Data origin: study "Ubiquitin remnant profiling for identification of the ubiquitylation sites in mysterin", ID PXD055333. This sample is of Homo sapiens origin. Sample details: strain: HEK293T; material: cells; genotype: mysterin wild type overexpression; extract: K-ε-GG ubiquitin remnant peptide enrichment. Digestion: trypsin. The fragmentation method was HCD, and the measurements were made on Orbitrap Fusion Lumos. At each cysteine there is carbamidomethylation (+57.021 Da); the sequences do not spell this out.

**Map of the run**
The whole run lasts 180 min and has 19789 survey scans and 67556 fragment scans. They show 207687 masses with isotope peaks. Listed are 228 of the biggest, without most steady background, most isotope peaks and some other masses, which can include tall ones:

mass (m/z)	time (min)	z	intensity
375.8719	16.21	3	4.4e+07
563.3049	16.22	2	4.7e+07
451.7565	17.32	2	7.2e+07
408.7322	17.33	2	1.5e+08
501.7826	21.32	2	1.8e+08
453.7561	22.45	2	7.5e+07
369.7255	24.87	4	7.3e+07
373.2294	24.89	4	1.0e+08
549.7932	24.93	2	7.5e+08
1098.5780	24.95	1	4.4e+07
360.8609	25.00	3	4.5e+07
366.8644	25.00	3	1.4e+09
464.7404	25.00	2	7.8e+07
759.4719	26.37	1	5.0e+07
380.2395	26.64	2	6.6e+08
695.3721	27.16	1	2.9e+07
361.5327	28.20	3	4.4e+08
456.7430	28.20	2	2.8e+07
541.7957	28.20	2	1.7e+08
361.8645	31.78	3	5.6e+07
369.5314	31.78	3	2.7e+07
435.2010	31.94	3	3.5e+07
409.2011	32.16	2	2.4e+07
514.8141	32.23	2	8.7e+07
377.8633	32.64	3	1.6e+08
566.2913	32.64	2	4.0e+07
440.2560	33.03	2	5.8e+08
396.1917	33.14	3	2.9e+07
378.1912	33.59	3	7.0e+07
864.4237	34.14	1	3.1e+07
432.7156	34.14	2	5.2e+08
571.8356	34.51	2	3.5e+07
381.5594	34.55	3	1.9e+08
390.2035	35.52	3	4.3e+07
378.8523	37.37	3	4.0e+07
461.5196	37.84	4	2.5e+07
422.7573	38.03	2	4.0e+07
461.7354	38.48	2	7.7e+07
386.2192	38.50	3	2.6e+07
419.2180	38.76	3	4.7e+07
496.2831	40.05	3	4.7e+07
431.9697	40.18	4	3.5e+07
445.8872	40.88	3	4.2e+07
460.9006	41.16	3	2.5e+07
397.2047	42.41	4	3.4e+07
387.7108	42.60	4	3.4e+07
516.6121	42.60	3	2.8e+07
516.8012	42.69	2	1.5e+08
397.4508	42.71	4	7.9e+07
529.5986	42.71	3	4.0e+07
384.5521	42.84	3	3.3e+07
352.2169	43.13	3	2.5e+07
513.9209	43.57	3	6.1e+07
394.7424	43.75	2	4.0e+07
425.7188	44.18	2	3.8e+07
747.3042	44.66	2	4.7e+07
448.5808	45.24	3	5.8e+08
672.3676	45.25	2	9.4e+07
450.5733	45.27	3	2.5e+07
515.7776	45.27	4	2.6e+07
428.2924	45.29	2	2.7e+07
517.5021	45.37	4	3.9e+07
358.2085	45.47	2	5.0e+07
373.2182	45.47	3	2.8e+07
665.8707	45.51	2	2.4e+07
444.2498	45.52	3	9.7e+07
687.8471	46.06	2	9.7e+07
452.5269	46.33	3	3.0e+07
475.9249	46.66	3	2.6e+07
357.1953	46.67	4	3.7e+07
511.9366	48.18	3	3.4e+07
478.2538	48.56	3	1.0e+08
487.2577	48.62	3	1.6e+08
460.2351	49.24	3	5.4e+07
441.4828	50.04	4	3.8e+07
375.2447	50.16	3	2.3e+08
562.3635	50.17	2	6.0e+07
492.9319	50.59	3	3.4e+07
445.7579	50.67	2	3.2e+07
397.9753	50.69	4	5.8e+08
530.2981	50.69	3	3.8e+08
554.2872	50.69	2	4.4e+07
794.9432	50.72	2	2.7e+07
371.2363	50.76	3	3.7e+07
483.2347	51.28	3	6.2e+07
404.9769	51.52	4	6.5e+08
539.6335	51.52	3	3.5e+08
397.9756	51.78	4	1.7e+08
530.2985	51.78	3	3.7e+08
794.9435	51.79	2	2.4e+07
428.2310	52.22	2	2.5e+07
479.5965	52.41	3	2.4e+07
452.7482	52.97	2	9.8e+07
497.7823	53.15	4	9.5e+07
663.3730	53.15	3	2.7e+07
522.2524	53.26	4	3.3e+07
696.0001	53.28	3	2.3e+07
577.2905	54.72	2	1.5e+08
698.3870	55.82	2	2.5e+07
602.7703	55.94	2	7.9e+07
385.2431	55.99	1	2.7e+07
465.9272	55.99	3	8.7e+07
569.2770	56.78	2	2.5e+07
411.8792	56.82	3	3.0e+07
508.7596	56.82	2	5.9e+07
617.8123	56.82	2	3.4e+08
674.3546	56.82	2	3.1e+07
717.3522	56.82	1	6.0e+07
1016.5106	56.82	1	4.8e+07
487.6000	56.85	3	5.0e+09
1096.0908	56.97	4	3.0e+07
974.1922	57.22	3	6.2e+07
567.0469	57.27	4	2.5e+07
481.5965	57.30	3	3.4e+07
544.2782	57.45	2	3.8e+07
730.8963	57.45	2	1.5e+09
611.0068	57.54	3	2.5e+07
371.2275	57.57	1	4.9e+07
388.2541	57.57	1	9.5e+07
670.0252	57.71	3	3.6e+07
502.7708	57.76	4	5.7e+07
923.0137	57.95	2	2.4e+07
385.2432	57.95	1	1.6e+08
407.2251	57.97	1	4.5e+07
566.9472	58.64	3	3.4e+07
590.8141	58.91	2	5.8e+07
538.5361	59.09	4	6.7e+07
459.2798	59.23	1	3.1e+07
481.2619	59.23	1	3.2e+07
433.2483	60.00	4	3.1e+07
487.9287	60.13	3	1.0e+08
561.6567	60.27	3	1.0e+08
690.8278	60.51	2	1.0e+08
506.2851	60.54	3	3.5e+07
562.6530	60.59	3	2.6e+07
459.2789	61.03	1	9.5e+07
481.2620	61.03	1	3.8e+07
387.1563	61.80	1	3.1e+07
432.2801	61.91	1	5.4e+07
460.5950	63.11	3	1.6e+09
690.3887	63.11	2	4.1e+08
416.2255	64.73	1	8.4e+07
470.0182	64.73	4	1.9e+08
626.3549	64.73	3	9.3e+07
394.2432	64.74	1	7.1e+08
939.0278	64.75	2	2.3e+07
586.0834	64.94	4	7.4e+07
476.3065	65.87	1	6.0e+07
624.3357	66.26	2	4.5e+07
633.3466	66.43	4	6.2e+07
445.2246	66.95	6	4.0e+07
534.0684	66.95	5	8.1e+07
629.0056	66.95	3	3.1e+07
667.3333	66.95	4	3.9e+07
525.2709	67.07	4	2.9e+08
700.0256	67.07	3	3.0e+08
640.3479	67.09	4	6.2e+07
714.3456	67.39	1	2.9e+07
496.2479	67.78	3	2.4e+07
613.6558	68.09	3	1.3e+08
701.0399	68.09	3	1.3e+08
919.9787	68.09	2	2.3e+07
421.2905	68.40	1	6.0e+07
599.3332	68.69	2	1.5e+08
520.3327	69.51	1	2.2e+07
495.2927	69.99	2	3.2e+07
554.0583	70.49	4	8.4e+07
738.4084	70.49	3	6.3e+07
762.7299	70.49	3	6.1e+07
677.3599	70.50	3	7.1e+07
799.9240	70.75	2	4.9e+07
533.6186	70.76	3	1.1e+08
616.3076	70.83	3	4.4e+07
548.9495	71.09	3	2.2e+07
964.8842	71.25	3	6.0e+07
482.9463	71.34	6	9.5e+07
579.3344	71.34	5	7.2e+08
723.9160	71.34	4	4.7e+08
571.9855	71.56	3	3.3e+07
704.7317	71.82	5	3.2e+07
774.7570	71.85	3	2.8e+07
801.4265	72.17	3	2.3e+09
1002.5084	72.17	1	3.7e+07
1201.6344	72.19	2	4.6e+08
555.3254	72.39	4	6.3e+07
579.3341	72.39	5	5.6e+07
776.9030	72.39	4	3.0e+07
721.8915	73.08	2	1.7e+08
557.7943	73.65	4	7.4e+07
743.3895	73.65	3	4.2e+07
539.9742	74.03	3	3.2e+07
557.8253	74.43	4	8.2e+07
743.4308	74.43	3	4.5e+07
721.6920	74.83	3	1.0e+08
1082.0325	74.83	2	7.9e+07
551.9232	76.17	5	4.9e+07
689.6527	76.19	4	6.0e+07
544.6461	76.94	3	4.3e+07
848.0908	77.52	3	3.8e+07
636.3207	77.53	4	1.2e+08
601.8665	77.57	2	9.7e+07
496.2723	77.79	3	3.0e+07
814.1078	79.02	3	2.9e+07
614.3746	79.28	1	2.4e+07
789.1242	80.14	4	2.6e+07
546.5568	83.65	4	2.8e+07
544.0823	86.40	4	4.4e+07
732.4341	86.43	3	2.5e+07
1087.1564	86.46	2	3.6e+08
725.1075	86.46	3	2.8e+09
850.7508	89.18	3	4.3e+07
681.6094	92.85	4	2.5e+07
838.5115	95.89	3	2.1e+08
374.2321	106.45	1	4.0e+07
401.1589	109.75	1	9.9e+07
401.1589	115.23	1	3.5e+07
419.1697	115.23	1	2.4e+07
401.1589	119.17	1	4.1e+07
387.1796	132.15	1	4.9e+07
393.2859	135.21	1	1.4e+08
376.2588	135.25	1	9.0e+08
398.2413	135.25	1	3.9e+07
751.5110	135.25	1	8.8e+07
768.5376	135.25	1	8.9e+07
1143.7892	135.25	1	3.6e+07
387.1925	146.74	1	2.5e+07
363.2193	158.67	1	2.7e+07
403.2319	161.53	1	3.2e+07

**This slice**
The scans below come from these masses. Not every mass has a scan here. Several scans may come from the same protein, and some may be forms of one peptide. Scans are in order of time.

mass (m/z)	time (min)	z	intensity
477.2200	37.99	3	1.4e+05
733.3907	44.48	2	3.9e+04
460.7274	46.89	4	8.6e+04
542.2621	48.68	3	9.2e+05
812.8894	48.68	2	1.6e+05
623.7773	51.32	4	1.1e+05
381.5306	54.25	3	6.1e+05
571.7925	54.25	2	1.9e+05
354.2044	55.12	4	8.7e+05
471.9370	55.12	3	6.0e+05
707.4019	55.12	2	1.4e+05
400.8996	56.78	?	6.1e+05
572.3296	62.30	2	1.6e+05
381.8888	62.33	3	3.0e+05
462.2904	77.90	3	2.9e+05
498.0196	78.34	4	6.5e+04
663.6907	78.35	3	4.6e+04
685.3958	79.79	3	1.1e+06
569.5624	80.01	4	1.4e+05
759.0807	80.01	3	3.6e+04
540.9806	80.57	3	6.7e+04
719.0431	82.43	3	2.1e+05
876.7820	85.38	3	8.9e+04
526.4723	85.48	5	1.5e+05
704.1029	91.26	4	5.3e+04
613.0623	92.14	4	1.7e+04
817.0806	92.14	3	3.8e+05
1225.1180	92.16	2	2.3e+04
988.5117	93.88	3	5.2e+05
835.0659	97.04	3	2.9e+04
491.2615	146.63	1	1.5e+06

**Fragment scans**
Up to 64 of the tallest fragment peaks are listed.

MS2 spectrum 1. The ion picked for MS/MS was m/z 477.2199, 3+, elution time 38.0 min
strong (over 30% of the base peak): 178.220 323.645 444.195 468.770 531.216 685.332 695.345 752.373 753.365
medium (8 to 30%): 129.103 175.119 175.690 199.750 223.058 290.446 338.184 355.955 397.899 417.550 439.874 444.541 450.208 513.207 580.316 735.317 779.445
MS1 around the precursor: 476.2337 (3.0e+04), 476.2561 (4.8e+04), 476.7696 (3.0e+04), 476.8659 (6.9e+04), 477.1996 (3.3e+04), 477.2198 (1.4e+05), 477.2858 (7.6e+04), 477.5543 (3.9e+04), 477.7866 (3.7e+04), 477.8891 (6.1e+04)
Sequence: RGDDSFGDK(gg)YR 0.99
Protein: Eukaryotic translation initiation factor 4B (EIF4B, P23588)
Ions assigned: y1 (175.119) | y2 (338.184) | b5-H2O (513.207) | b5 (531.216) | y3 (580.316) | y4 (695.345) | b7 (735.317) | y5 (752.373)

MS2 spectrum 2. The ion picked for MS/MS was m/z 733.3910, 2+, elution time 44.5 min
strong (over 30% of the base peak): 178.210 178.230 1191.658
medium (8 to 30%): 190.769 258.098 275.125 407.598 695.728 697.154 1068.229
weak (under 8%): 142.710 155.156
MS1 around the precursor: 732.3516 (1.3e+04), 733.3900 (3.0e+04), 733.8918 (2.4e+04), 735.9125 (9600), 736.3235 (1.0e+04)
Sequence: HHPQVLSMK(gg)FK 0.50; else HHPQVLSMKFK(gg) 0.10
Positional isomers that this scan does not fully resolve.
Protein: Bifunctional purine biosynthesis protein ATIC (ATIC, P31939), if the peptide is right
Ions assigned (first sequence): b2 (275.125) | y9 (1191.658)

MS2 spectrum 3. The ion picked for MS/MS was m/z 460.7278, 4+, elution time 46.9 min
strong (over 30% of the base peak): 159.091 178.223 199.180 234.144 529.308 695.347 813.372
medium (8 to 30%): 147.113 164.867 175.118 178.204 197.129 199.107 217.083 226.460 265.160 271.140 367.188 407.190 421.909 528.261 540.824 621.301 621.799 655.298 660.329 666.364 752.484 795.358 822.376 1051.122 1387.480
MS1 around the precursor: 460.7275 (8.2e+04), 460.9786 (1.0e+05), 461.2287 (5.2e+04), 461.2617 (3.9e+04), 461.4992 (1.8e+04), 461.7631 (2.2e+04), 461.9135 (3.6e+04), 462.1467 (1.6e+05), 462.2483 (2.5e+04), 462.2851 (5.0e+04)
Sequence: TPSEALWK(gg)PTHEDSK 0.90
Protein: General transcription factor 3C polypeptide 4 (GTF3C4, Q9UKN8)
Ions assigned: y1 (147.113) | imm W (159.091) | b2 (199.107) | y2 (234.144) | y7^2+ (407.190) | y8^2+ (528.261) | y9^2+ (621.301) | y9^2+ isotope (621.799) | y7-H2O (795.358) | y7 (813.372)

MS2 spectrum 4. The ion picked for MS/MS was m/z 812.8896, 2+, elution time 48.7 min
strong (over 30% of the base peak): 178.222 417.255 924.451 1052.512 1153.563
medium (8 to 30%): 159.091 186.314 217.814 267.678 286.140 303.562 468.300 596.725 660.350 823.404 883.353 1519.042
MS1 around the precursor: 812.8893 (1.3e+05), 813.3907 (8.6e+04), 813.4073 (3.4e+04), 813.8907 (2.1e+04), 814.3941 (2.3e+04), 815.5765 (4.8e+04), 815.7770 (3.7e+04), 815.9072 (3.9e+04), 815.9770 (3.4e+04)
Sequence: VADWTGATYQDK(gg)R 0.99
Protein: Eukaryotic translation initiation factor 3 subunit D (EIF3D, O15371)
Ions assigned: imm W (159.091) | b3 (286.140) | y2 (417.255) | y4 (660.350) | y5 (823.404) | y6 (924.451) | y8 (1052.512) | y9 (1153.563)

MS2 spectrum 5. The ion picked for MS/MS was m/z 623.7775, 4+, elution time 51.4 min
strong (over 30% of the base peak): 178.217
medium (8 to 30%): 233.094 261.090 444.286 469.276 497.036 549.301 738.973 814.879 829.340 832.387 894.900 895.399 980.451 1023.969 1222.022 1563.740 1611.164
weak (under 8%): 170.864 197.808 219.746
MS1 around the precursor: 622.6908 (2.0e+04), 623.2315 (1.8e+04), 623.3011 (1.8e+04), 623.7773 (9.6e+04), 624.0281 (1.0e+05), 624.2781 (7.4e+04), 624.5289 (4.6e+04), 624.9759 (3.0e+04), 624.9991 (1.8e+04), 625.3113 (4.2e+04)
Sequence: MEWSGICTTQQVK(gg)HNNECR 0.60
Protein: General transcription factor 3C polypeptide 4 (GTF3C4, Q9UKN8), if the peptide is right
Ions assigned: a2 (233.094) | b2 (261.090) | y12^2+ (814.879) | y6 (829.340) | b13^2+ (832.387) | y13^2+ (894.900) | y13^2+ isotope (895.399)

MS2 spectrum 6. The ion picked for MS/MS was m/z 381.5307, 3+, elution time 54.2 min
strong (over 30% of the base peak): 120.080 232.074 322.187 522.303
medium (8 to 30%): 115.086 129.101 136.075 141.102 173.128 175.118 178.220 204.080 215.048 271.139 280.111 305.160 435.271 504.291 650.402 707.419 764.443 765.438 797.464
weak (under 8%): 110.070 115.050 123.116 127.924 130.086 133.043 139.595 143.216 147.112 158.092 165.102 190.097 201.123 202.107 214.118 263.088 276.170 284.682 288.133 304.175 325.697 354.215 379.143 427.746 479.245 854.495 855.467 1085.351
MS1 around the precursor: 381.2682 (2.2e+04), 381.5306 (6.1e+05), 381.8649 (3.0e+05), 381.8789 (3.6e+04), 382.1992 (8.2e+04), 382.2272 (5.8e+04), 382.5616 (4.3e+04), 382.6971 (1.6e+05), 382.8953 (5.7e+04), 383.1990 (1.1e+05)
Sequence: ACFK(gg)SIFR 0.99
Protein: Adiponectin receptor protein 1 (ADIPOR1, Q96A54) (or a close relative)
Ions assigned: imm F (120.080) | imm C(cam) (133.043) | y1-NH3 (158.092) | int. SI-CO (173.128) | y1 (175.118) | int. SI (201.123) | a2 (204.080) | b2 (232.074) | y2-H2O (304.175) | y2-NH3 (305.160) | y2 (322.187) | b3 (379.143) | y3 (435.271) | y4-H2O (504.291) | y4 (522.303) | y5 (764.443)

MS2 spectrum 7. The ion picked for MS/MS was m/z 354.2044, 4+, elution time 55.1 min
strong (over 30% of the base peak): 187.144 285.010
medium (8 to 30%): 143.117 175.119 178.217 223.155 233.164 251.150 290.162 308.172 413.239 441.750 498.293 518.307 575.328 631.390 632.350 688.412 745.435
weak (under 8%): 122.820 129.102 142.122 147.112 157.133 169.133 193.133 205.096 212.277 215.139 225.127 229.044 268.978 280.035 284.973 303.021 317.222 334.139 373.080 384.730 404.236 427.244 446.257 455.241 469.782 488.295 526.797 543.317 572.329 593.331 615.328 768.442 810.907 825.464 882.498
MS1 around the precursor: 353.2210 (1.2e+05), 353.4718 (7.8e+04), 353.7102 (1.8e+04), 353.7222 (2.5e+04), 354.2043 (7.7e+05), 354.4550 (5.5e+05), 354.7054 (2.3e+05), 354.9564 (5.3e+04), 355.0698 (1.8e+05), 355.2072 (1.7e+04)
Sequence: TLFGLHLSQK(gg)R 0.99
Protein: Bifunctional purine biosynthesis protein ATIC (ATIC, P31939)
Ions assigned: y1 (175.119) | a2 (187.144) | b2 (215.139) | int. GLH (308.172) | y6^2+ (441.750) | int. FGLH (455.241) | y7^2+ (498.293) | y8^2+ (526.797) | y4-NH3 (615.328) | y4 (632.350) | y5 (745.435) | y6 (882.498)

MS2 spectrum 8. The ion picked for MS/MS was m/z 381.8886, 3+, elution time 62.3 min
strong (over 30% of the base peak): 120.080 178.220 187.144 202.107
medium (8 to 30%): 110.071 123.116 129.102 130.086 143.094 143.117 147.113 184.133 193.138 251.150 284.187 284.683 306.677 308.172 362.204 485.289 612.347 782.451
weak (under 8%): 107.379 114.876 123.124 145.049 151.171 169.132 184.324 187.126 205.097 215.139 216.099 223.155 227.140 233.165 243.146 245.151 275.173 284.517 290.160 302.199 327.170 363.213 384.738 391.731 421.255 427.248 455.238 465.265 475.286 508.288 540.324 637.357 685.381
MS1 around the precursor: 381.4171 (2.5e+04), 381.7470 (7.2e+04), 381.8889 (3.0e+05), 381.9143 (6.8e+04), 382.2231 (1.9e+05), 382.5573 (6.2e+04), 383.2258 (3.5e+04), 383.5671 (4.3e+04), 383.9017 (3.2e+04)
Relative to scan 7, this peptide measures about 270.14 Da lighter. The peaks in common include that scan's b2. Moved by the same mass, divided by the ion's charge: that scan's y5 to 475.286 (y4 here), y6 to 612.347 (y5 here), y6^2+ to 306.677 (y5^2+ here).
Sequence: TLFGLHLSQK 0.99
Protein: Bifunctional purine biosynthesis protein ATIC (ATIC, P31939)
Ions assigned: imm H (110.071) | imm F (120.080) | y1-H2O (129.102) | y1-NH3 (130.086) | y1 (147.113) | a2 (187.144) | int. FG (205.097) | b2 (215.139) | int. SQ (216.099) | int. LH-CO (223.155) | int. LH (251.150) | y2 (275.173) | y5^2+ (306.677) | int. GLH (308.172) | b3 (362.204) | b7^2+ (391.731) | int. GLHL (421.255) | int. FGLH (455.238) | y8^2+ (465.265) | y4 (475.286) | y5 (612.347) | b7 (782.451)

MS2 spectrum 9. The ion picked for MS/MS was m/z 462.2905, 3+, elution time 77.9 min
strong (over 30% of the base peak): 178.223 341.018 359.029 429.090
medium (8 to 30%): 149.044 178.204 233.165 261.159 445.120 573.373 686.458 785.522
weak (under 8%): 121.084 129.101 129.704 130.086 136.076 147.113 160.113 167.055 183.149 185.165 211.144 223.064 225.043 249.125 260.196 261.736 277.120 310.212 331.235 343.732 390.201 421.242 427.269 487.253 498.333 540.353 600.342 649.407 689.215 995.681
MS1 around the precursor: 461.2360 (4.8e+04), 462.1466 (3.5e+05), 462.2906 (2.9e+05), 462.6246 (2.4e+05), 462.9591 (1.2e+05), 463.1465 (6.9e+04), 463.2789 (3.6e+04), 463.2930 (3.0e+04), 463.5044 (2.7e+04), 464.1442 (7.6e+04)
Sequence: LFEPLVIK(gg)ALK 0.99
Protein: Huntingtin (HTT, P42858)
Ions assigned: y1-H2O (129.101) | y1-NH3 (130.086) | y1 (147.113) | a2 (233.165) | y2 (260.196) | b2 (261.159) | int. PLV (310.212) | y3 (331.235) | y5^2+ (343.732) | b3 (390.201) | int. IK(gg)A (427.269) | b4 (487.253) | y8^2+ (498.333) | int. IK(gg)AL (540.353) | y4 (573.373) | b5 (600.342) | y5 (686.458) | y6 (785.522)

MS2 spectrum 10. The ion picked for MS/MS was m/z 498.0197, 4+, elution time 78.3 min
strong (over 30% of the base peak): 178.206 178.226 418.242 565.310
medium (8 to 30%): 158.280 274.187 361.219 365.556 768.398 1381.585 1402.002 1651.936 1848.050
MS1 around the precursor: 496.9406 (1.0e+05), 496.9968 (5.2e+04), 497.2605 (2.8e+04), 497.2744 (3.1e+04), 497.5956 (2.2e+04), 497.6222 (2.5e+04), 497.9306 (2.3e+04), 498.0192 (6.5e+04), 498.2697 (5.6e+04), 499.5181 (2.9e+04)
Sequence: FEHQLIK(gg)LSDVFGSVR 0.90
Protein: General transcription factor 3C polypeptide 4 (GTF3C4, Q9UKN8)
Ions assigned: y2 (274.187) | y3 (361.219) | y4 (418.242) | y5 (565.310) | b6 (768.398)

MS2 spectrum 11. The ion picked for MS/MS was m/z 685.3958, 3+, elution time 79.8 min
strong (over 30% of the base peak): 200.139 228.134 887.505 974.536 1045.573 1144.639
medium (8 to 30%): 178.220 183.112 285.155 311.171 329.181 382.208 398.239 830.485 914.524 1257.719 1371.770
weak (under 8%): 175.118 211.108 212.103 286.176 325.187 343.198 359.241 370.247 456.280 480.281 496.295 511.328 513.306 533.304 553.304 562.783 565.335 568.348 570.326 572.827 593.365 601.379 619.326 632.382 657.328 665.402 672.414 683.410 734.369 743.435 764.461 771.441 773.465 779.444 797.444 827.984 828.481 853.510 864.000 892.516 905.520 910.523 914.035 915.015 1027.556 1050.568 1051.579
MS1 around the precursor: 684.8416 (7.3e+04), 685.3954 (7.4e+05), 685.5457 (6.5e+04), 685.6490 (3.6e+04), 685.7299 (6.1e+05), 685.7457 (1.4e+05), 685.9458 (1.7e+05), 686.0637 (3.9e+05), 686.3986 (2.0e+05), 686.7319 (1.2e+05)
Sequence: NLTALGLNLVASGGTAK(gg)ALR 0.99
Protein: Bifunctional purine biosynthesis protein ATIC (ATIC, P31939)
Ions assigned: y1 (175.118) | a2 (200.139) | b2-NH3 (211.108) | b2 (228.134) | int. GLN (285.155) | int. LTA (286.176) | b3-H2O (311.171) | b3 (329.181) | int. TALG (343.198) | y3 (359.241) | b4-H2O (382.208) | int. LGLN (398.239) | b5 (513.306) | b6-NH3 (553.304) | b6 (570.326) | y11^2+ (572.827) | y4 (601.379) | b7-H2O (665.402) | y5 (672.414) | b7 (683.410) | y15^2+ (771.441) | y6 (773.465) | b8-H2O (779.444) | b8 (797.444) | y16^2+ (827.984) | y16^2+ isotope (828.481) | y7 (830.485) | y8 (887.505) | b9-H2O (892.516) | y18-NH3^2+ (905.520) | b9 (910.523) | y18^2+ (914.035) | y9 (974.536) | y10-H2O (1027.556) | y10 (1045.573) | y11 (1144.639) | y12 (1257.719) | y13 (1371.770)

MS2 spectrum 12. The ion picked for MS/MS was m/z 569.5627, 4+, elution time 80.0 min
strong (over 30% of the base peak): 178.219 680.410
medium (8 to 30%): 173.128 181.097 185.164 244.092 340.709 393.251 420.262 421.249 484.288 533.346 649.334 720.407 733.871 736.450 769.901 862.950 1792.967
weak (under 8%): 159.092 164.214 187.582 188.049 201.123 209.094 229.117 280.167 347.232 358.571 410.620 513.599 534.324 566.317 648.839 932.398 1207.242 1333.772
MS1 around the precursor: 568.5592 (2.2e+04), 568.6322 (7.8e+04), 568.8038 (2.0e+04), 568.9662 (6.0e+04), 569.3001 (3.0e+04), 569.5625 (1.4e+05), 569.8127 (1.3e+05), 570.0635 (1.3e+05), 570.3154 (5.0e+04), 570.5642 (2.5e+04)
Sequence: QPVILWK(gg)EMDQLPVHSIK 0.90
Protein: General transcription factor 3C polypeptide 4 (GTF3C4, Q9UKN8)
Ions assigned: imm W (159.092) | int. SI-CO (173.128) | int. SI (201.123) | b2-NH3 (209.094) | int. DQ (244.092) | y6^2+ (340.709) | y3 (347.232) | b4-H2O (420.262) | b4-NH3 (421.249) | y4 (484.288) | y12^3+ (513.599) | b5-H2O (533.346) | b5-NH3 (534.324) | y11^2+ (648.839) | y11^2+ isotope (649.334) | y6 (680.410) | b6-NH3 (720.407) | y12^2+ (769.901) | y13^2+ (862.950)

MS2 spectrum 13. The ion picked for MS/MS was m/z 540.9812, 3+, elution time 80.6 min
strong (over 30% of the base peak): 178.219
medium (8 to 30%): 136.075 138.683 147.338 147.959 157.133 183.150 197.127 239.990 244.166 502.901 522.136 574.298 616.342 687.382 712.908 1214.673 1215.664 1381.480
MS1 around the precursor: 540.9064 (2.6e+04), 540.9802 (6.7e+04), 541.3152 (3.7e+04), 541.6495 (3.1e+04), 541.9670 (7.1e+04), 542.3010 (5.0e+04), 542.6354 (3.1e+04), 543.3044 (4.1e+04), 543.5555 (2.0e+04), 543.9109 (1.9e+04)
Sequence: VPPLVWK(gg)LGWSPK 0.90
Protein: Huntingtin (HTT, P42858)
Ions assigned: b2 (197.127) | y2 (244.166) | y5 (574.298) | y6 (687.382) | y11^2+ (712.908) | y9 (1214.673)

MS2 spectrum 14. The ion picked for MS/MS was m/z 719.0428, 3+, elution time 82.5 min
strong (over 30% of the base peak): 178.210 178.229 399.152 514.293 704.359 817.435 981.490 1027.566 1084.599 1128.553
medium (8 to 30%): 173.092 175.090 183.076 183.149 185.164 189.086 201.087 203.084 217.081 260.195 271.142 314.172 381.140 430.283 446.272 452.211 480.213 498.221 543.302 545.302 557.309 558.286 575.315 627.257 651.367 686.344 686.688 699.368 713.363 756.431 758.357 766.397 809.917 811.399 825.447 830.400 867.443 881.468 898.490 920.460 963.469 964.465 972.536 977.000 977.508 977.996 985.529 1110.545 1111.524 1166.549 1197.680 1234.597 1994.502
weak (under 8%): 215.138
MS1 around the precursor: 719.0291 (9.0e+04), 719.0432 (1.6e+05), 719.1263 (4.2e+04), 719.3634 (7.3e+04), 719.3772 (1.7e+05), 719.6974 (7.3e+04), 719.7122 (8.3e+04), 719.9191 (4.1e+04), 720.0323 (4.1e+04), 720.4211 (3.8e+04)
Sequence: EADTVELAELGPLLEEK(gg)GK 0.85; else EADTVELAELGPLLEEKGK(gg) 0.15
Positional isomers that this scan does not fully resolve.
Protein: Adiponectin receptor protein 1 (ADIPOR1, Q96A54)
Ions assigned (first sequence): a2 (173.092) | b2-H2O (183.076) | int. DT-CO (189.086) | b2 (201.087) | int. DT (217.081) | int. ELA (314.172) | b4-H2O (399.152) | y3 (446.272) | b5-H2O (498.221) | y8^2+ (514.293) | y4-H2O (557.309) | y4-NH3 (558.286) | y4 (575.315) | b6-H2O (627.257) | y5-H2O (686.344) | y5 (704.359) | parent-NH3^3+ (713.363) | b7 (758.357) | y6 (817.435) | y9 (1084.599) | y10 (1197.680)

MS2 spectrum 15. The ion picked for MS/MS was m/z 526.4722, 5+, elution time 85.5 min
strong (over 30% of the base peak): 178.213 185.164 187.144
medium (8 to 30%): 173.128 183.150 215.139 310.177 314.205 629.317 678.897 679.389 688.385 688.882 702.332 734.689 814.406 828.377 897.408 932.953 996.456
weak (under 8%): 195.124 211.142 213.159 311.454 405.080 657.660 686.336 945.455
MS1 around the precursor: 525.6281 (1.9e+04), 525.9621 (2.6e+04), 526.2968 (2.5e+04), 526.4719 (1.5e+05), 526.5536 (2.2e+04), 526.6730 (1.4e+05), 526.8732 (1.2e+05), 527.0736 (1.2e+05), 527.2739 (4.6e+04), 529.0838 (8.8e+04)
Sequence: VLTLPLQAHHAMEK(gg)MEEFVYK 0.90
Protein: Adiponectin receptor protein 1 (ADIPOR1, Q96A54)
Ions assigned: a2 (185.164) | b2 (213.159) | y2 (310.177) | b3 (314.205) | y16^3+ (702.332) | y17^3+ (734.689) | y6 (814.406) | y12^2+ (828.377) | y7 (945.455) | y15^2+ (996.456)

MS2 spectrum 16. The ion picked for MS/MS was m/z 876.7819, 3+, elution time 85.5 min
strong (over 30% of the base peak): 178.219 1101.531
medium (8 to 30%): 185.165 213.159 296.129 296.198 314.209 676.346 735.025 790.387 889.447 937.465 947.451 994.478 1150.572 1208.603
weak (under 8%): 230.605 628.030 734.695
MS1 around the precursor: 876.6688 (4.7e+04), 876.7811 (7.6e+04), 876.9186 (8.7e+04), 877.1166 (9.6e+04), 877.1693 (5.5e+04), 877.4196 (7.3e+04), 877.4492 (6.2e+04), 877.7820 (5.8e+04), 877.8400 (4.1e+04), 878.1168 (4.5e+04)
Sequence: VLTLPLQAHHAMEK(gg)MEEFVYK 0.55
Protein: Adiponectin receptor protein 1 (ADIPOR1, Q96A54), if the peptide is right
Ions assigned: a2 (185.165) | b2 (213.159) | b3-H2O (296.198) | b3 (314.209) | y17^2+ (1101.531) | y19^2+ (1208.603)

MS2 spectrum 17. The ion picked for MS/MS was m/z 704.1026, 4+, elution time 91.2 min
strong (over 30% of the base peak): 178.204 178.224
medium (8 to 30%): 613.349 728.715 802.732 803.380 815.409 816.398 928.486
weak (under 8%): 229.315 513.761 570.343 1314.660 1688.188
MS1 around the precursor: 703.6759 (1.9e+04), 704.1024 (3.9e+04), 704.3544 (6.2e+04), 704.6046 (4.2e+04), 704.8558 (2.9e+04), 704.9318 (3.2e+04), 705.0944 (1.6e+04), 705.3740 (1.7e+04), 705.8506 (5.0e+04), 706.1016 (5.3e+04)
Sequence: (pyro)-QLALK(gg)AFTHTAQYDEAISDYFRK 0.60
Protein: Bifunctional purine biosynthesis protein ATIC (ATIC, P31939), if the peptide is right
Ions assigned: y4 (613.349) | y13^2+ (803.380) | y6 (815.409) | y7 (928.486)

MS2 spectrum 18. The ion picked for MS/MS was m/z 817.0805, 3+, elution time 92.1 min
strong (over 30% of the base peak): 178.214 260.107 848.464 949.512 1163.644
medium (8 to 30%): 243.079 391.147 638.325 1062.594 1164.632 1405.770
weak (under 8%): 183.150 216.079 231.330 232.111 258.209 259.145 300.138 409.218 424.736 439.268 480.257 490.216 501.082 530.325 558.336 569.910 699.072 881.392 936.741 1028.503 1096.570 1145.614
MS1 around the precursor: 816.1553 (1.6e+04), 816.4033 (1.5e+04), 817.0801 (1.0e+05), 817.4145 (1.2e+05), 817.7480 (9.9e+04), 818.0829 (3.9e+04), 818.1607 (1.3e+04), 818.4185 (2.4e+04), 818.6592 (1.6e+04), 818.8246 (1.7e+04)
Sequence: VCMVYDLYK(gg)TLTPISAAYAR 0.99
Protein: Bifunctional purine biosynthesis protein ATIC (ATIC, P31939)
Ions assigned: a2 (232.111) | b2 (260.107) | b3 (391.147) | y3 (409.218) | y8^2+ (424.736) | y4 (480.257) | b4 (490.216) | y6 (638.325) | y8 (848.464) | b7 (881.392) | y9 (949.512) | y10 (1062.594) | y11 (1163.644) | y12 (1405.770)

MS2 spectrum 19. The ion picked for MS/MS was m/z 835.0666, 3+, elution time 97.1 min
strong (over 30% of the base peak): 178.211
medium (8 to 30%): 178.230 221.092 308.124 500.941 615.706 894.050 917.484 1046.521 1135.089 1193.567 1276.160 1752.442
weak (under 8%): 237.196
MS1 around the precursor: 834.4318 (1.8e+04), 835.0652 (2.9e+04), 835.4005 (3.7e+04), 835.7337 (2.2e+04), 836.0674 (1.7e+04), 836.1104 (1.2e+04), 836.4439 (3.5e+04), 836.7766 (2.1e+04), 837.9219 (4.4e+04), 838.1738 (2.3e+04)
Sequence: YGSPGNVTK(gg)EYFEFSEFFLK 0.90
Protein: Importin-8 (IPO8, O15397)
Ions assigned: b2 (221.092) | b3 (308.124) | y7 (917.484) | y8 (1046.521)

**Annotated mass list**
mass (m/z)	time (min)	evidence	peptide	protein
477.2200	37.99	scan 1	RGDDSFGDK(gg)YR	EIF4B
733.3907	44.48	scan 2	HHPQVLSMK(gg)FK (only a guess)	ATIC, if the peptide is right
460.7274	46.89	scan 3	TPSEALWK(gg)PTHEDSK	GTF3C4
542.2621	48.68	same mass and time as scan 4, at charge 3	VADWTGATYQDK(gg)R	EIF3D
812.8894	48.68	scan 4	VADWTGATYQDK(gg)R	EIF3D
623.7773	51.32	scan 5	MEWSGICTTQQVK(gg)HNNECR (uncertain)	GTF3C4, if the peptide is right
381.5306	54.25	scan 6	ACFK(gg)SIFR	ADIPOR1 (or a close relative)
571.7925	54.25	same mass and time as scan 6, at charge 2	ACFK(gg)SIFR	ADIPOR1 (or a close relative)
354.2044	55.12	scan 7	TLFGLHLSQK(gg)R	ATIC
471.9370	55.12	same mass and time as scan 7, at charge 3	TLFGLHLSQK(gg)R	ATIC
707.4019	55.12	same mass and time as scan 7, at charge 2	TLFGLHLSQK(gg)R	ATIC
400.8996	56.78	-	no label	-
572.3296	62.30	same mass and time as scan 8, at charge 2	TLFGLHLSQK	ATIC
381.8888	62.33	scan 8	TLFGLHLSQK	ATIC
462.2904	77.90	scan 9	LFEPLVIK(gg)ALK	HTT
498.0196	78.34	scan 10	FEHQLIK(gg)LSDVFGSVR	GTF3C4
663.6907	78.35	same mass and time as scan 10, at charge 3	FEHQLIK(gg)LSDVFGSVR	GTF3C4
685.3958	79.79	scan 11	NLTALGLNLVASGGTAK(gg)ALR	ATIC
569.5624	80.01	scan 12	QPVILWK(gg)EMDQLPVHSIK	GTF3C4
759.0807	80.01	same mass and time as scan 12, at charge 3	QPVILWK(gg)EMDQLPVHSIK	GTF3C4
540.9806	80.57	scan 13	VPPLVWK(gg)LGWSPK	HTT
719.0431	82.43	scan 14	EADTVELAELGPLLEEK(gg)GK (site uncertain)	ADIPOR1
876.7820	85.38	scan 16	VLTLPLQAHHAMEK(gg)MEEFVYK (uncertain)	ADIPOR1, if the peptide is right
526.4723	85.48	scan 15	VLTLPLQAHHAMEK(gg)MEEFVYK	ADIPOR1
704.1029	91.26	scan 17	(pyro)-QLALK(gg)AFTHTAQYDEAISDYFRK (uncertain)	ATIC, if the peptide is right
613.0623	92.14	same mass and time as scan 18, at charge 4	VCMVYDLYK(gg)TLTPISAAYAR	ATIC
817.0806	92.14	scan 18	VCMVYDLYK(gg)TLTPISAAYAR	ATIC
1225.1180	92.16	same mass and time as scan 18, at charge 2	VCMVYDLYK(gg)TLTPISAAYAR	ATIC
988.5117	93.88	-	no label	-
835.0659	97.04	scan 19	YGSPGNVTK(gg)EYFEFSEFFLK	IPO8
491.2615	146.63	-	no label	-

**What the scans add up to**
- Scans 3, 10 and 12: 3 peptides of General transcription factor 3C polypeptide 4 (GTF3C4, Q9UKN8). These scans cover residues 358-375, 461-476 and 591-605 of its 822 residues. Scan 5 may belong here too.
- Scans 6, 14 and 15: 3 peptides of Adiponectin receptor protein 1 (ADIPOR1, Q96A54). These scans cover residues 21-39, 66-86 and 123-130 of its 375 residues. 1 of the peptides could also come from a close relative. Scan 16 may belong here too.
- Scans 7, 8, 11 and 18: 4 peptides of Bifunctional purine biosynthesis protein ATIC (ATIC, P31939). These scans cover residues 23-42, 286-305 and 380-390 of its 592 residues. Scans 2 and 17 may belong here too.
- Scans 9 and 13: 2 peptides of Huntingtin (HTT, P42858). These scans cover residues 1424-1434 and 2411-2423 of its 3142 residues.